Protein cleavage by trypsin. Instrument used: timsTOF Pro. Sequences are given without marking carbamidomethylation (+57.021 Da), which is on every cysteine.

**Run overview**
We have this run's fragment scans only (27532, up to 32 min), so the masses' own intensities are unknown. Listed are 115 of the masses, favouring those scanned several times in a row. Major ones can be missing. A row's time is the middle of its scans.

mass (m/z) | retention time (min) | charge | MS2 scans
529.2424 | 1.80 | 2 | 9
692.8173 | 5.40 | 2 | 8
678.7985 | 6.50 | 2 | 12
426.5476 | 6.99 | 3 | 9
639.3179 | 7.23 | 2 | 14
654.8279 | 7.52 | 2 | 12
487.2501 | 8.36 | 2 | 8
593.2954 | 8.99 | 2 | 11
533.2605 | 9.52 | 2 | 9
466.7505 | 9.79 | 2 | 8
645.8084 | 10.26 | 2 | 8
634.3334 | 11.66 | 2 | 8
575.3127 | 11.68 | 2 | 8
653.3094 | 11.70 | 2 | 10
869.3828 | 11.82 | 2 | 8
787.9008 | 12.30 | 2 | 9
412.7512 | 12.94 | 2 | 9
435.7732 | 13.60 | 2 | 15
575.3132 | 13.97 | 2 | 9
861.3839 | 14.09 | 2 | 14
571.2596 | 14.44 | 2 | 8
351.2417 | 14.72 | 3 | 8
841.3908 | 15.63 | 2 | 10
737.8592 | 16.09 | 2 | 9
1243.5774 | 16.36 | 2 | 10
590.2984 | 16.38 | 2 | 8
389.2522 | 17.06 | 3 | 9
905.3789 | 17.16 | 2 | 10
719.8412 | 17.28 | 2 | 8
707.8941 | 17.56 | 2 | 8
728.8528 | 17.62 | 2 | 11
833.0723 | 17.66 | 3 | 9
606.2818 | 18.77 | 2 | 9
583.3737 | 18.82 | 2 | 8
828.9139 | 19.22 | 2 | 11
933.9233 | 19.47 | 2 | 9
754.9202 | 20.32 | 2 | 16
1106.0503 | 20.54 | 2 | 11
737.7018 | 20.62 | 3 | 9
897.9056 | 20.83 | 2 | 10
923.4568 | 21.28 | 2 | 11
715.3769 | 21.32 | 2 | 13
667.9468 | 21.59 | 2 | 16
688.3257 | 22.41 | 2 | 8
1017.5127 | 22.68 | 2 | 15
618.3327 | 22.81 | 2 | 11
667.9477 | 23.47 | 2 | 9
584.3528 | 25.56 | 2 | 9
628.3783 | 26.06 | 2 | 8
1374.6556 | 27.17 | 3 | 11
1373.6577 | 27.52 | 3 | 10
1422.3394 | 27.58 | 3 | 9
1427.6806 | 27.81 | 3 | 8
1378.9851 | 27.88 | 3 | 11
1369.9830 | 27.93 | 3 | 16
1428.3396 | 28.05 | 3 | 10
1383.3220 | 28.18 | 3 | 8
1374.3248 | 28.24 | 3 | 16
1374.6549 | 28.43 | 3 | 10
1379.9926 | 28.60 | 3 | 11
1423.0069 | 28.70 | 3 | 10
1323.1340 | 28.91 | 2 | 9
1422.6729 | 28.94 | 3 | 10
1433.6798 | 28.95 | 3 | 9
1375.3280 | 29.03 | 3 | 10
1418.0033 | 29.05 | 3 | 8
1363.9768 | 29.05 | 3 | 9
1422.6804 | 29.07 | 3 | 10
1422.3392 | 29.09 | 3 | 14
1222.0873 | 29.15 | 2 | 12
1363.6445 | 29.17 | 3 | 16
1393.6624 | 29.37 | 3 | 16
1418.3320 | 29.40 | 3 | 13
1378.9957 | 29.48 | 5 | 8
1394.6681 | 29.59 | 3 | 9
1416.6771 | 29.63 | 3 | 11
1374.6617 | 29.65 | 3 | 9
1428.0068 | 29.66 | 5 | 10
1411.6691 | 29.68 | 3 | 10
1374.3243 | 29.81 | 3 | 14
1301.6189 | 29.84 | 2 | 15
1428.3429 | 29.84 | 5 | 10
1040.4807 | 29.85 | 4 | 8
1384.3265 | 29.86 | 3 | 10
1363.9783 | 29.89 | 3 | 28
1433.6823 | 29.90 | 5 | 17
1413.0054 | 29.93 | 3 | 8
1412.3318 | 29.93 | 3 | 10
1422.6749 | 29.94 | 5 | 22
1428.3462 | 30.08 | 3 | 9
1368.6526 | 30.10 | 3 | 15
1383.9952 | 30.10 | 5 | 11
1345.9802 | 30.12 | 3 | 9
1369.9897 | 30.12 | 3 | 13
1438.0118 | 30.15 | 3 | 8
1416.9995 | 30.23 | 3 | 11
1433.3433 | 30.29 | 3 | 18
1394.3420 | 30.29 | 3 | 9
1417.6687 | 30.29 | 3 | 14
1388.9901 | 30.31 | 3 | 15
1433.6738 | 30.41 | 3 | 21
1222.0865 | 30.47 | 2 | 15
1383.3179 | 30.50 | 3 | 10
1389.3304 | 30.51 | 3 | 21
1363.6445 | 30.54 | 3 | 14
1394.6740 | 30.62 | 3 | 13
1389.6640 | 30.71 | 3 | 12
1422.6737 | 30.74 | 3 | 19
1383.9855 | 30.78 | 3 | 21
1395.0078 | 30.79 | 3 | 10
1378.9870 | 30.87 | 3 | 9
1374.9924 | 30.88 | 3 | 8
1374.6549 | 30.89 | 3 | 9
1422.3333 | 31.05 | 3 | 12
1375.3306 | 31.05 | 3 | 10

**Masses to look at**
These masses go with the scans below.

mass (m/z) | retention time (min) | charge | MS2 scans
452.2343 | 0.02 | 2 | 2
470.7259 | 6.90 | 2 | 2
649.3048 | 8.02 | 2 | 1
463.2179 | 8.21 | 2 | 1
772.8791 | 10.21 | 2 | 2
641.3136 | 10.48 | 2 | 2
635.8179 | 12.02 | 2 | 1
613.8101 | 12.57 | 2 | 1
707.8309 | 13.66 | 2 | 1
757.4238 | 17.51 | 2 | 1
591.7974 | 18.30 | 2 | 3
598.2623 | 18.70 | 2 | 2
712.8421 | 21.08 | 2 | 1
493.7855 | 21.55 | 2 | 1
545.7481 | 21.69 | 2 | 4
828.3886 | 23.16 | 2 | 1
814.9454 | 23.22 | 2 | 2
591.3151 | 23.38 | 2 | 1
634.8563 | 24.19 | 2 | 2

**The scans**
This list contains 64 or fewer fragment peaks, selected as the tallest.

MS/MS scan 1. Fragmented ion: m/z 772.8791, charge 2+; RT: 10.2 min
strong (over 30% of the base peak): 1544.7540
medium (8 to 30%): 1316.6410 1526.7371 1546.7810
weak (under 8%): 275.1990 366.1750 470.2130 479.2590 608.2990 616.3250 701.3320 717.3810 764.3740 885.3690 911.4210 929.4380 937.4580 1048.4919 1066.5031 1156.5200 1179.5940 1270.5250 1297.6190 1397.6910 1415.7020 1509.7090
Interpretation: EVHIEGYTPEDKK (confident, 99%)
Matched peaks: y5+ at 616.3250, y6+ at 717.3810, y8+ at 937.4580, y9+ at 1066.5031, y10+ at 1179.5940, y11+ at 1316.6410, y12+ at 1415.7020, b3+ at 366.1750, b4+ at 479.2590, b5+ at 608.2990, b8+ at 929.4380, y9-H2O+ at 1048.4919, y12-H2O+ at 1397.6910, b8-H2O+ at 911.4210, parent-NH3++ at 764.3740, parent+ at 1544.7540

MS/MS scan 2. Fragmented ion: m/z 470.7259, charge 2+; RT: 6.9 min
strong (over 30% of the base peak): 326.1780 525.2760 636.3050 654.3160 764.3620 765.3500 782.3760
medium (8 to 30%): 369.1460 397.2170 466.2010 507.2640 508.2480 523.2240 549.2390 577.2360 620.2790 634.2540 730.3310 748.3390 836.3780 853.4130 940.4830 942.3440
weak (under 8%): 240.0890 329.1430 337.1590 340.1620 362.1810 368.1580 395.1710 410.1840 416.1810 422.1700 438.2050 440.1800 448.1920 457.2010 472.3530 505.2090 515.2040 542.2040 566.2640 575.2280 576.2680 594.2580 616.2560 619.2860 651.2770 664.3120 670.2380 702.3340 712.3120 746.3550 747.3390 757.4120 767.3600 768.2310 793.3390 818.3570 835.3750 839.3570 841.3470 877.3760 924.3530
Interpretation: SAQEQAHGL (confident, 99%)
Matched peaks: y3+ at 326.1780, y4+ at 397.2170, y5+ at 525.2760, y6+ at 654.3160, y7+ at 782.3760, y8+ at 853.4130, b4+ at 416.1810, y5-NH3+ at 508.2480, y6-H2O+ at 636.3050, y7-H2O+ at 764.3620, y7-NH3+ at 765.3500, y8-NH3+ at 836.3780, b7-NH3++ at 368.1580, AQE internal at 329.1430, QAH internal at 337.1590, AQEQ internal at 457.2010, EQAH internal at 466.2010

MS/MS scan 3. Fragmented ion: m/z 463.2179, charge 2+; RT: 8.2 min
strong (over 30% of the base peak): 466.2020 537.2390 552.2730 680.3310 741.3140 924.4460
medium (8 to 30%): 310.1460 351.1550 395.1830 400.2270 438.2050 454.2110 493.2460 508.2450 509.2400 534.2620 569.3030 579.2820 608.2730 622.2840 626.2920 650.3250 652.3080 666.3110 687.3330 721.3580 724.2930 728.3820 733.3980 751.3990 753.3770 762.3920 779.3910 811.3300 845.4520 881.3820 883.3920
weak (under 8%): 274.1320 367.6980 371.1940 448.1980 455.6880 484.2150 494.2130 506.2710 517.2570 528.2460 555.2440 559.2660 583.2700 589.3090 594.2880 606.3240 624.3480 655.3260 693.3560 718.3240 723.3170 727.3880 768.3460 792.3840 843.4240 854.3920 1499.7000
Interpretation: ALDAAHAAAD (confident, 99%)
Matched peaks: y5+ at 484.2150, y6+ at 555.2440, y7+ at 626.2920, y8+ at 741.3140, y9+ at 854.3920, b4+ at 371.1940, b6+ at 579.2820, b7+ at 650.3250, b8+ at 721.3580, y5-H2O+ at 466.2020, y6-H2O+ at 537.2390, y7-H2O+ at 608.2730, y8-H2O+ at 723.3170, parent-H2O++ at 454.2110

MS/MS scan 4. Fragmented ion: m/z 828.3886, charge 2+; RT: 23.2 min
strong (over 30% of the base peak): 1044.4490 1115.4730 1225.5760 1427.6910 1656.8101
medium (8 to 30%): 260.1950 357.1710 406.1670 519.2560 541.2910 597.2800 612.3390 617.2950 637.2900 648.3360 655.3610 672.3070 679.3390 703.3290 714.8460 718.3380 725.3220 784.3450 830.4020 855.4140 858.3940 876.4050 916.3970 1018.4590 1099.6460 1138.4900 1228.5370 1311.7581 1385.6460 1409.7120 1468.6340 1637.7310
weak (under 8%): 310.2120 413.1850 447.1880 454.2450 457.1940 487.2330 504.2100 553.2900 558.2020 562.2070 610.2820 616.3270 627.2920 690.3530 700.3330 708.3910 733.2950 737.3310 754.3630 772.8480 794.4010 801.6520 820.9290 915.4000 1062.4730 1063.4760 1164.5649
Interpretation: LDQALAEMFPDYSR (probable, 90%)
Matched peaks: y5+ at 637.2900, y6+ at 784.3450, y7+ at 915.4000, y8+ at 1044.4490, y9+ at 1115.4730, y10+ at 1228.5370, b3+ at 357.1710, b5+ at 541.2910, b6+ at 612.3390

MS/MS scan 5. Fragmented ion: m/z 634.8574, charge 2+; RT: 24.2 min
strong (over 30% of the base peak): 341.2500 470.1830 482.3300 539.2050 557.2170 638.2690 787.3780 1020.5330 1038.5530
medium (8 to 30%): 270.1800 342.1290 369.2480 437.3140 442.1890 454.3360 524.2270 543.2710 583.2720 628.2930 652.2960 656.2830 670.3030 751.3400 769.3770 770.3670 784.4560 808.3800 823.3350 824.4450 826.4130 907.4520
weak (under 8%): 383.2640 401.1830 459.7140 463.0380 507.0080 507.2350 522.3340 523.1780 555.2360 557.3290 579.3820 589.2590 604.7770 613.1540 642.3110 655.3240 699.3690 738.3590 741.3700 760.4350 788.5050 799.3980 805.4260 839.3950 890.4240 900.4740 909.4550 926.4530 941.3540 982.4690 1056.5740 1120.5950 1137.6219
Interpretation: LVGVIPEDQSVL (confident, 99%)
Matched peaks: y7+ at 787.3780, y8+ at 900.4740, y10+ at 1056.5740, b3+ at 270.1800, b4+ at 369.2480, b5+ at 482.3300, b6+ at 579.3820, b10+ at 1038.5530, b11+ at 1137.6219, y5-H2O+ at 543.2710, y7-H2O+ at 769.3770, y7-NH3+ at 770.3670, b10-H2O+ at 1020.5330, b11-NH3+ at 1120.5950, a5+ at 454.3360, PED internal at 342.1290, PEDQ internal at 470.1830, PEDQS internal at 557.2170, PEDQSV internal at 656.2830

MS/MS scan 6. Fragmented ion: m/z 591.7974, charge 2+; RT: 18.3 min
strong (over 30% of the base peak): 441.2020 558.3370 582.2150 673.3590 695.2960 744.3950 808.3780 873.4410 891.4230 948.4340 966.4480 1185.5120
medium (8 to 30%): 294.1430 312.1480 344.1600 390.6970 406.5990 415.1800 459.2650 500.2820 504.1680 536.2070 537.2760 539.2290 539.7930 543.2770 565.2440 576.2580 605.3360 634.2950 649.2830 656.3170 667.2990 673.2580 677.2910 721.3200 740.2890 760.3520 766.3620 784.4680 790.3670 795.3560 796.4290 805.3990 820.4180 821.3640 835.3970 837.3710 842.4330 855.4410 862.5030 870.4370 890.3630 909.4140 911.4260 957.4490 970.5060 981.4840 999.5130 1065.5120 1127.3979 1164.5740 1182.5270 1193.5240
Interpretation: EHEGEIITGVV (confident, 99%)
Matched peaks: b5+ at 582.2150, b6+ at 695.2960, b7+ at 808.3780, b9+ at 966.4480, b10+ at 1065.5120, b6-H2O+ at 677.2910, b7-H2O+ at 790.3670, b8-H2O+ at 891.4230, b9-H2O+ at 948.4340, a6+ at 667.2990

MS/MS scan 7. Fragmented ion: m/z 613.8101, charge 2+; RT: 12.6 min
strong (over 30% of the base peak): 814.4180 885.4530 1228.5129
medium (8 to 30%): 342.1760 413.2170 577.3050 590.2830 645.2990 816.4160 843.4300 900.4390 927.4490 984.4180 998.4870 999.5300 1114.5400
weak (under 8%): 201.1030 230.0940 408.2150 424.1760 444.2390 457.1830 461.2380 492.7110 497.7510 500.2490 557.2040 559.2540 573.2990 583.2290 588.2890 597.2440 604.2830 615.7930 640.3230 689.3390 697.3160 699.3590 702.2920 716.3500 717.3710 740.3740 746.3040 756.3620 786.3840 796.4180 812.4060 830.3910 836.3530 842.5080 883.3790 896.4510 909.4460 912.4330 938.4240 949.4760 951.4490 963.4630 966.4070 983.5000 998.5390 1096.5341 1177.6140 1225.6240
Interpretation: NNIAPQSPVMR (probable, 85%)
Matched peaks: y6+ at 717.3710, y7+ at 814.4180, y8+ at 885.4530, y9+ at 998.5390, b3+ at 342.1760, b4+ at 413.2170, y6-H2O+ at 699.3590, y7-H2O+ at 796.4180

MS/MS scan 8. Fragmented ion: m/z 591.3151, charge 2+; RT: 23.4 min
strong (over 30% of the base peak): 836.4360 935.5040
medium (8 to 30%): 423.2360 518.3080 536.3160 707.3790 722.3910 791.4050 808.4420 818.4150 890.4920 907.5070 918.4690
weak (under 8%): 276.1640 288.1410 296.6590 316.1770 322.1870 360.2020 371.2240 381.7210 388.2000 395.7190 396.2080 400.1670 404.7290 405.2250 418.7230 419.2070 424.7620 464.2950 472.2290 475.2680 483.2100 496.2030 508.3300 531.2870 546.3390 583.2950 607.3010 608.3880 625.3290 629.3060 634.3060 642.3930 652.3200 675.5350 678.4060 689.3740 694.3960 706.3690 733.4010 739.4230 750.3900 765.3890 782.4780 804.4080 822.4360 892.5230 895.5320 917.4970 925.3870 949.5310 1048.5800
Interpretation: AIHTLWNVLD (confident, 99%)
Matched peaks: b3+ at 322.1870, b4+ at 423.2360, b5+ at 536.3160, b6+ at 722.3910, b7+ at 836.4360, b7++ at 418.7230, b8+ at 935.5040, b9+ at 1048.5800, b4-H2O+ at 405.2250, b5-H2O+ at 518.3080, b7-H2O+ at 818.4150, b8-H2O+ at 917.4970, b8-NH3+ at 918.4690, a6+ at 694.3960, a7+ at 808.4420, a8+ at 907.5070

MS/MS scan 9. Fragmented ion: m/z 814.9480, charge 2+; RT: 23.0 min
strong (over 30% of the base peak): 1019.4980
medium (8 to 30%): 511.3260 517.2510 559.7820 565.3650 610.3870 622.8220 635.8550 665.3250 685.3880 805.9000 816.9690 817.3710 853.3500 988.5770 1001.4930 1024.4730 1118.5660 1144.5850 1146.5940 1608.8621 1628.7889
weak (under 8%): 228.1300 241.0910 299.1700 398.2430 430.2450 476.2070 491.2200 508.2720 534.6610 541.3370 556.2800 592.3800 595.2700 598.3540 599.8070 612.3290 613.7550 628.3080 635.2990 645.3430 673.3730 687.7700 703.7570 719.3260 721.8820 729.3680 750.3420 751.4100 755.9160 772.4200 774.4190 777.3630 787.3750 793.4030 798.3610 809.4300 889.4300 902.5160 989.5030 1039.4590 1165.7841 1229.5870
Interpretation: GLVIQVPEYLSPGEK (possible, 60%)
Matched peaks: y7+ at 793.4030, y9+ at 1019.4980, y10+ at 1118.5660, y10++ at 559.7820, b6+ at 610.3870, y6-H2O+ at 612.3290, y9-H2O+ at 1001.4930, y11-NH3+ at 1229.5870, b6-H2O+ at 592.3800

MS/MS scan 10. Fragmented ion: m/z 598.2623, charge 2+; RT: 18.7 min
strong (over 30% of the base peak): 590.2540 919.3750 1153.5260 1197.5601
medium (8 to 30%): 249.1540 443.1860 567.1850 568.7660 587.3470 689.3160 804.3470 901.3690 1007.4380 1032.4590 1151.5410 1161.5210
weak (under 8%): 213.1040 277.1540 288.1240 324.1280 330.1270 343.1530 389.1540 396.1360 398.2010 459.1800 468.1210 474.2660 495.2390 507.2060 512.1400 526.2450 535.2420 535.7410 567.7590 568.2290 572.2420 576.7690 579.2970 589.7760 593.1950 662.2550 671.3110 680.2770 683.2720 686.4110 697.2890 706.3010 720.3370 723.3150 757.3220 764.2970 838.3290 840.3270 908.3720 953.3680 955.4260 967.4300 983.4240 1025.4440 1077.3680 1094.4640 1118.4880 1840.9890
Interpretation: YIDDVFTEGH (confident, 99%)
Matched peaks: y4+ at 443.1860, y5+ at 590.2540, y6+ at 689.3160, y7+ at 804.3470, y8+ at 919.3750, y9+ at 1032.4590, b2+ at 277.1540, b4+ at 507.2060, b8+ at 983.4240, y3-H2O+ at 324.1280, y5-H2O+ at 572.2420, y6-H2O+ at 671.3110, y8-H2O+ at 901.3690, DDV internal at 330.1270

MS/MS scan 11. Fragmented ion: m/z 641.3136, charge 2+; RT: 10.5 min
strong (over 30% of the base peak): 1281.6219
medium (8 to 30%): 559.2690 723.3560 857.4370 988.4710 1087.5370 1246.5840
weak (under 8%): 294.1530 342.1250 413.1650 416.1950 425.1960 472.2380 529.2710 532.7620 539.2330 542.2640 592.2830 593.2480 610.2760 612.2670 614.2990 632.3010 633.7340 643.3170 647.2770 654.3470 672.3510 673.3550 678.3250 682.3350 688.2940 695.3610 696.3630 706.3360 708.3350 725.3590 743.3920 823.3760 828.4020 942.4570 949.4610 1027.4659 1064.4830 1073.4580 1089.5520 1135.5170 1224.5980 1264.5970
Interpretation: GHVMNALPEDAK (confident, 99%)
Matched peaks: y5+ at 559.2690, y6+ at 672.3510, y7+ at 743.3920, y8+ at 857.4370, y9+ at 988.4710, y10+ at 1087.5370, y11+ at 1224.5980, b3+ at 294.1530, b4+ at 425.1960, b5+ at 539.2330, b6+ at 610.2760, b7+ at 723.3560, b9+ at 949.4610, b10+ at 1064.4830, b11+ at 1135.5170, y6-H2O+ at 654.3470, b6-NH3+ at 593.2480, b7-NH3+ at 706.3360, a7+ at 695.3610, parent-H2O++ at 632.3010, parent+ at 1281.6219, PED internal at 342.1250, PEDA internal at 413.1650, VMNA internal at 416.1950

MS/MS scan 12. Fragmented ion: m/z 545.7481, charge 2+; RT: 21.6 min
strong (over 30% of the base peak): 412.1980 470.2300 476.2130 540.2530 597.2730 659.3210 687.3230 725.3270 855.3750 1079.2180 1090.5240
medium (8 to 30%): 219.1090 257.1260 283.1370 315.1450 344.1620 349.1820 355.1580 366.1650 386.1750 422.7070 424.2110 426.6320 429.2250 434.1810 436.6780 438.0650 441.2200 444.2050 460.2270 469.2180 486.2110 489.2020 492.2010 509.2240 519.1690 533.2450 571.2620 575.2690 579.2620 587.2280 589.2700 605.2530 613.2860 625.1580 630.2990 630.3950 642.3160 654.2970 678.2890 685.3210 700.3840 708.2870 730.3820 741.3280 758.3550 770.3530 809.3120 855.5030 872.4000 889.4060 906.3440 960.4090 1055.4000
Interpretation: ANPWQQFAE (probable, 95%)
Matched peaks: y3+ at 366.1650, b3+ at 283.1370, b4+ at 469.2180, b5+ at 597.2730, b6+ at 725.3270, b7+ at 872.4000, y4-H2O+ at 476.2130, y5-NH3+ at 605.2530, b5-H2O+ at 579.2620, b7-NH3+ at 855.3750, a4+ at 441.2200, PWQ internal at 412.1980, PWQQ internal at 540.2530, PWQQF internal at 687.3230, PWQQFA internal at 758.3550

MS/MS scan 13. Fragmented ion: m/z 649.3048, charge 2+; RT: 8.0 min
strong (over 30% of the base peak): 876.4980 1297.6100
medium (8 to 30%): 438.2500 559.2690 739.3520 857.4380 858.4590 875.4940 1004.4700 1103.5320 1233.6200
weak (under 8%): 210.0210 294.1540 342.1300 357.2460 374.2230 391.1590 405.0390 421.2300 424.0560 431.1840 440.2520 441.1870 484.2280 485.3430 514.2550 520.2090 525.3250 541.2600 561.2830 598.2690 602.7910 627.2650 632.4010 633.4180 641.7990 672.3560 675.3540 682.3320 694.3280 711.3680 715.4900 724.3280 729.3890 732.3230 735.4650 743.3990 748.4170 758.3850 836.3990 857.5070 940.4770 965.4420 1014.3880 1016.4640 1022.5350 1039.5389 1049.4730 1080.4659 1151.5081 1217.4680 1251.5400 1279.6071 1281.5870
Against scan 11, the neutral mass is about 15.98 Da heavier. Recurring here: that scan's b3+, y5+, y6+, y7+ and y8+. Moved by the same mass: that scan's b4+ to 441.1870, b7+ to 739.3520, b9+ to 965.4420, b10+ to 1080.4659, b11+ to 1151.5081.
Interpretation: GHVM[Oxidation]NALPEDAK (probable, 90%)
Matched peaks: y5+ at 559.2690, y6+ at 672.3560, y7+ at 743.3990, y8+ at 857.4380, y9+ at 1004.4700, y10+ at 1103.5320, b3+ at 294.1540, b4+ at 441.1870, b7+ at 739.3520, b8+ at 836.3990, b9+ at 965.4420, b10+ at 1080.4659, b11+ at 1151.5081, y5-H2O+ at 541.2600, y10-CH4SO+ at 1039.5389, b7-CH4SO+ at 675.3540, parent+ at 1297.6100, PED internal at 342.1300

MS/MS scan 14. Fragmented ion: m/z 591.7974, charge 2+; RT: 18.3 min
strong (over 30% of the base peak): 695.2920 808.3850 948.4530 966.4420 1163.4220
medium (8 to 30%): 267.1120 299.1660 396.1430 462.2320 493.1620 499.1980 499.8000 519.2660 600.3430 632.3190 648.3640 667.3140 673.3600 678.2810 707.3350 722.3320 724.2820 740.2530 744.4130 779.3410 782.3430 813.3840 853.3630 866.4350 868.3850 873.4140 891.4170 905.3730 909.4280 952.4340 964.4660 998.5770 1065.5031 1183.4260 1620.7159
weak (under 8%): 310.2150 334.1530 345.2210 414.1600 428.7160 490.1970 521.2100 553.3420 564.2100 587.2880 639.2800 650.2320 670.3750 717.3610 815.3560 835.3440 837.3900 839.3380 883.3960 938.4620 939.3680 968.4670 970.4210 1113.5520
Same precursor as scan 6 and at about the same time. Recurring here: that scan's b6+, b7+, b9+ and b10+.
Interpretation: EHEGEIITGVV (confident, 98%)
Matched peaks: b2+ at 267.1120, b3+ at 396.1430, b6+ at 695.2920, b7+ at 808.3850, b8+ at 909.4280, b9+ at 966.4420, b10+ at 1065.5031, b5-H2O+ at 564.2100, b8-H2O+ at 891.4170, b9-H2O+ at 948.4530

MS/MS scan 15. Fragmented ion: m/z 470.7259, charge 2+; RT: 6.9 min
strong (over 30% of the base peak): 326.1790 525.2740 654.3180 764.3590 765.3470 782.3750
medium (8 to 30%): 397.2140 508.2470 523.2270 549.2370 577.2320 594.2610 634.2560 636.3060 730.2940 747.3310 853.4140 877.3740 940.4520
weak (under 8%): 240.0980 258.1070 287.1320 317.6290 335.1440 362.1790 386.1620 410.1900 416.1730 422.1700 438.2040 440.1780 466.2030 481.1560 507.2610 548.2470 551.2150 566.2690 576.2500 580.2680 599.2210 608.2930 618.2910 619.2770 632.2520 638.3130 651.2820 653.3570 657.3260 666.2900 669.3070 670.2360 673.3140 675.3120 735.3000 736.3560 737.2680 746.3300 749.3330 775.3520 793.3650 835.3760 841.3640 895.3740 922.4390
Same precursor as scan 2 and at about the same time. The peaks in common include scan 2's b4+, y3+, y4+, y5+, y6+, y7+ and y8+.
Interpretation: SAQEQAHGL (confident, 99%)
Matched peaks: y3+ at 326.1790, y4+ at 397.2140, y5+ at 525.2740, y6+ at 654.3180, y7+ at 782.3750, y8+ at 853.4140, b3+ at 287.1320, b4+ at 416.1730, y5-NH3+ at 508.2470, y6-H2O+ at 636.3060, y7-H2O+ at 764.3590, y7-NH3+ at 765.3470, b7-NH3+ at 735.3000, QE-H2O internal at 240.0980, QE internal at 258.1070, QEQ internal at 386.1620, EQAH internal at 466.2030

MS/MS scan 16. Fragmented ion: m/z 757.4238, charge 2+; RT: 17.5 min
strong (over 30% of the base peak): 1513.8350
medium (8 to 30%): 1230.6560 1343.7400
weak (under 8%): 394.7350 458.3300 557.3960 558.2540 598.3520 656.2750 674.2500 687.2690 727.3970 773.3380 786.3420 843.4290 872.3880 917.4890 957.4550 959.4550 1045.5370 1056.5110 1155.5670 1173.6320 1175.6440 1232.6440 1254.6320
Interpretation: GLIGKEEDDVVVIK (confident, 99%)
Matched peaks: y4+ at 458.3300, y5+ at 557.3960, y9+ at 1045.5370, y10+ at 1173.6320, y11+ at 1230.6560, y12+ at 1343.7400, b6+ at 598.3520, b7+ at 727.3970, b9+ at 957.4550, b10+ at 1056.5110, b11+ at 1155.5670, parent+ at 1513.8350

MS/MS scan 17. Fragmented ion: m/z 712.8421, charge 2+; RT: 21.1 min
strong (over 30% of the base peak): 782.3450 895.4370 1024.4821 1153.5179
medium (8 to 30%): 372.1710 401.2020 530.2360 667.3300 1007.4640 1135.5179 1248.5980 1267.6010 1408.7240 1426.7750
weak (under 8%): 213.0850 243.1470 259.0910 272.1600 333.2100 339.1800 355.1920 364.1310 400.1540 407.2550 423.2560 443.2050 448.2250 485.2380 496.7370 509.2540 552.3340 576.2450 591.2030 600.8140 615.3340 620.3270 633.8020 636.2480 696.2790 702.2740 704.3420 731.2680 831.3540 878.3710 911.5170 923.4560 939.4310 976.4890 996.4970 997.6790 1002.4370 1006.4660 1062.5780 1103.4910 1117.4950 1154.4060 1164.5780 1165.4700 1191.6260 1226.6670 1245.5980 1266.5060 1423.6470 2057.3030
Interpretation: SALEELDDEYLK (confident, 99%)
Matched peaks: y3+ at 423.2560, y5+ at 667.3300, y6+ at 782.3450, y7+ at 895.4370, y7++ at 448.2250, y8+ at 1024.4821, y9+ at 1153.5179, y10++ at 633.8020, b3+ at 272.1600, b4+ at 401.2020, b5+ at 530.2360, b9+ at 1002.4370, b10+ at 1165.4700, y8-H2O+ at 1006.4660, y8-NH3+ at 1007.4640, y9-H2O+ at 1135.5179, y10-H2O+ at 1248.5980, parent-NH3++ at 704.3420, EE internal at 259.0910

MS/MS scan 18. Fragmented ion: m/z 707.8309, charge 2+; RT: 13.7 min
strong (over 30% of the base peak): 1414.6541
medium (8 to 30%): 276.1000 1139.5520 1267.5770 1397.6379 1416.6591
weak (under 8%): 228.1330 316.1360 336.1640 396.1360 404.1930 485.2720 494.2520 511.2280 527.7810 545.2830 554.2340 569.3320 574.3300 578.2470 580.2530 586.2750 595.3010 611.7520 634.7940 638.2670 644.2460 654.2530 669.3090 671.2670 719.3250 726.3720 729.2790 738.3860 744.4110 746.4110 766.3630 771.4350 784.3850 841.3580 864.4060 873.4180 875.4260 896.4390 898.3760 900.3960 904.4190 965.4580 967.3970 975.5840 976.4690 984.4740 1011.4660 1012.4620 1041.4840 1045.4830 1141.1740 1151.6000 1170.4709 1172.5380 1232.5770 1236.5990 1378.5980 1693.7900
Interpretation: FPEHCGIGIKPC (confident, 99%)
Matched peaks: y2+ at 276.1000, y3+ at 404.1930, y7+ at 744.4110, y8+ at 904.4190, y9+ at 1041.4840, y11+ at 1267.5770, b4+ at 511.2280, b5+ at 671.2670, b7+ at 841.3580, b8+ at 898.3760, b9+ at 1011.4660, b10+ at 1139.5520, b11+ at 1236.5990, parent+ at 1414.6541, GIG internal at 228.1330

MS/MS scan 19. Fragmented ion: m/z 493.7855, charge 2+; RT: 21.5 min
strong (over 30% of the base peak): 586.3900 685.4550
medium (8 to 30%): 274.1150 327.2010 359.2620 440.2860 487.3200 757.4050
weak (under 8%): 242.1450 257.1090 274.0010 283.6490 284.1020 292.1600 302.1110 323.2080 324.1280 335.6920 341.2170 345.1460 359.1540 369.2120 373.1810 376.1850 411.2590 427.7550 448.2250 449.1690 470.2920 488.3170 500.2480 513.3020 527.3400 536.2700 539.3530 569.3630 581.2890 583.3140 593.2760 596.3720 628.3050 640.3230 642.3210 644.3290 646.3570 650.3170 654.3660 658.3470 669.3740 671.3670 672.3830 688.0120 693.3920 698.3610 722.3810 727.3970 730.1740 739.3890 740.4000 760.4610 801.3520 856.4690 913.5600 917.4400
Interpretation: DWVVQIVK (confident, 98%)
Matched peaks: y3+ at 359.2620, y4+ at 487.3200, y5+ at 586.3900, y6+ at 685.4550, b2+ at 302.1110, b4+ at 500.2480, b5+ at 628.3050, y4-NH3+ at 470.2920, y5-NH3+ at 569.3630, y7-NH3++ at 427.7550, b2-H2O+ at 284.1020, a2+ at 274.1150, a3+ at 373.1810, VVQ internal at 327.2010, VQI internal at 341.2170, VVQI internal at 440.2860

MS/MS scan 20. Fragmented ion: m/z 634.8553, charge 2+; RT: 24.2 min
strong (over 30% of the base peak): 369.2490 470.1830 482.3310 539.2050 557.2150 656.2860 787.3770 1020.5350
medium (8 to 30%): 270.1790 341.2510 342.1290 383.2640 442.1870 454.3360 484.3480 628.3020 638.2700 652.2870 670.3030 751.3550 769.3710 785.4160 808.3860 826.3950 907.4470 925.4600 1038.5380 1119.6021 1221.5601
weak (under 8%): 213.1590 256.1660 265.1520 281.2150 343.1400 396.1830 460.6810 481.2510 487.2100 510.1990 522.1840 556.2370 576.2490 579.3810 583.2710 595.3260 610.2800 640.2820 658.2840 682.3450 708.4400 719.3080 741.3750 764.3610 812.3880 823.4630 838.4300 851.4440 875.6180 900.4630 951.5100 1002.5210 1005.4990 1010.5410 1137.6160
Same precursor as scan 5 and at about the same time. Recurring here: that scan's b3+, b4+, b5+, b6+, b10+, b11+, y7+ and y8+.
Interpretation: LVGVIPEDQSVL (confident, 99%)
Matched peaks: y7+ at 787.3770, y8+ at 900.4630, b2+ at 213.1590, b3+ at 270.1790, b4+ at 369.2490, b5+ at 482.3310, b6+ at 579.3810, b7+ at 708.4400, b8+ at 823.4630, b9+ at 951.5100, b10+ at 1038.5380, b11+ at 1137.6160, y7-H2O+ at 769.3710, b10-H2O+ at 1020.5350, b11-H2O+ at 1119.6021, a4+ at 341.2510, a5+ at 454.3360, a10+ at 1010.5410, VGV internal at 256.1660, PED internal at 342.1290, PEDQ internal at 470.1830, PEDQS internal at 557.2150, PEDQSV internal at 656.2860

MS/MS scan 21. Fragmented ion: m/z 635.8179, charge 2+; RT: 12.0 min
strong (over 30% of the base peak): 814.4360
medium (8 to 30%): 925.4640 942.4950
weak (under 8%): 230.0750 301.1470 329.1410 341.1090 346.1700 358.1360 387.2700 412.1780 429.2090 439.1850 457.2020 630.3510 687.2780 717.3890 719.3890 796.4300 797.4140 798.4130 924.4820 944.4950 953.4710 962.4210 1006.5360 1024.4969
Interpretation: GGDVQPSQDLVR (confident, 99%)
Matched peaks: y3+ at 387.2700, y5+ at 630.3510, y6+ at 717.3890, y7+ at 814.4360, y8+ at 942.4950, b3+ at 230.0750, b4+ at 329.1410, b5+ at 457.2020, y7-H2O+ at 796.4300, y7-NH3+ at 797.4140, y8-H2O+ at 924.4820, y8-NH3+ at 925.4640, b5-H2O+ at 439.1850, a4+ at 301.1470, a5+ at 429.2090

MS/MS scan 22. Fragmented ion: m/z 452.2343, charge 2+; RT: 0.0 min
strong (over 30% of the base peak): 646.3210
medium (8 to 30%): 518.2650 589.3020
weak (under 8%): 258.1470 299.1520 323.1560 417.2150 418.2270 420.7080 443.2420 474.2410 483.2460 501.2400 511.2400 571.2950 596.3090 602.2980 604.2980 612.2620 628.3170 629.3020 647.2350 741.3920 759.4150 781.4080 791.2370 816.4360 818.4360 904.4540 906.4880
Interpretation: SGLGATQNR (confident, 99%)
Matched peaks: y3+ at 417.2150, y4+ at 518.2650, y5+ at 589.3020, y6+ at 646.3210, y7+ at 759.4150, y8+ at 816.4360, b3+ at 258.1470, y4-NH3+ at 501.2400, y5-H2O+ at 571.2950, y6-H2O+ at 628.3170, y6-NH3+ at 629.3020, y7-H2O+ at 741.3920

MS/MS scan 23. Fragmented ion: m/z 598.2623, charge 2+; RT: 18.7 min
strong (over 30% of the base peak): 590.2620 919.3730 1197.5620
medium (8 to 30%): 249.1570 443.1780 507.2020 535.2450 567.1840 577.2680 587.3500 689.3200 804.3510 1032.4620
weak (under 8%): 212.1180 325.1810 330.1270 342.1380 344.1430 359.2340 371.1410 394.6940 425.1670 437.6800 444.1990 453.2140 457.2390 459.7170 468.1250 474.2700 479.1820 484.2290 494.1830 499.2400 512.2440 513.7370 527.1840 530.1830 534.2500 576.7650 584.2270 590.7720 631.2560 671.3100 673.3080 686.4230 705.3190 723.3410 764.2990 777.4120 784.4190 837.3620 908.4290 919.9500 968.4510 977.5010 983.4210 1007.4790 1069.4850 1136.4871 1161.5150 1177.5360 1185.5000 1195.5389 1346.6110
Same precursor as scan 10 and at about the same time. Recurring here: scan 10's b4+, b8+, y4+, y5+, y6+, y7+, y8+ and y9+.
Interpretation: YIDDVFTEGH (confident, 99%)
Matched peaks: y3+ at 342.1380, y4+ at 443.1780, y5+ at 590.2620, y6+ at 689.3200, y7+ at 804.3510, y8+ at 919.3730, y9+ at 1032.4620, b4+ at 507.2020, b8+ at 983.4210, y4-H2O+ at 425.1670, y6-H2O+ at 671.3100, a2+ at 249.1570, DDV internal at 330.1270, IDD internal at 344.1430

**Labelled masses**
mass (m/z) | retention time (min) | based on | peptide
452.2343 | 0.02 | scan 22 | SGLGATQNR
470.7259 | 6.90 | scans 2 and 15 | SAQEQAHGL
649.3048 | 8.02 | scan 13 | GHVM[Oxidation]NALPEDAK
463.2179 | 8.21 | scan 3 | ALDAAHAAAD
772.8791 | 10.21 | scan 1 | EVHIEGYTPEDKK
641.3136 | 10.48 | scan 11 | GHVMNALPEDAK
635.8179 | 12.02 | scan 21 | GGDVQPSQDLVR
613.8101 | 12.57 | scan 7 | NNIAPQSPVMR
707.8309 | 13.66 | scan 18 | FPEHCGIGIKPC
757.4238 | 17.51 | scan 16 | GLIGKEEDDVVVIK
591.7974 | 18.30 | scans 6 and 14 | EHEGEIITGVV
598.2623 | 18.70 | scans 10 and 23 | YIDDVFTEGH
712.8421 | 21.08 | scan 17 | SALEELDDEYLK
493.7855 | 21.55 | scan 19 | DWVVQIVK
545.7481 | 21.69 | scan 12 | ANPWQQFAE
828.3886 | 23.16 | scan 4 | LDQALAEMFPDYSR
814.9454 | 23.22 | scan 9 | GLVIQVPEYLSPGEK (uncertain)
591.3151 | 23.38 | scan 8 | AIHTLWNVLD
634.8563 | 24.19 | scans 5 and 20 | LVGVIPEDQSVL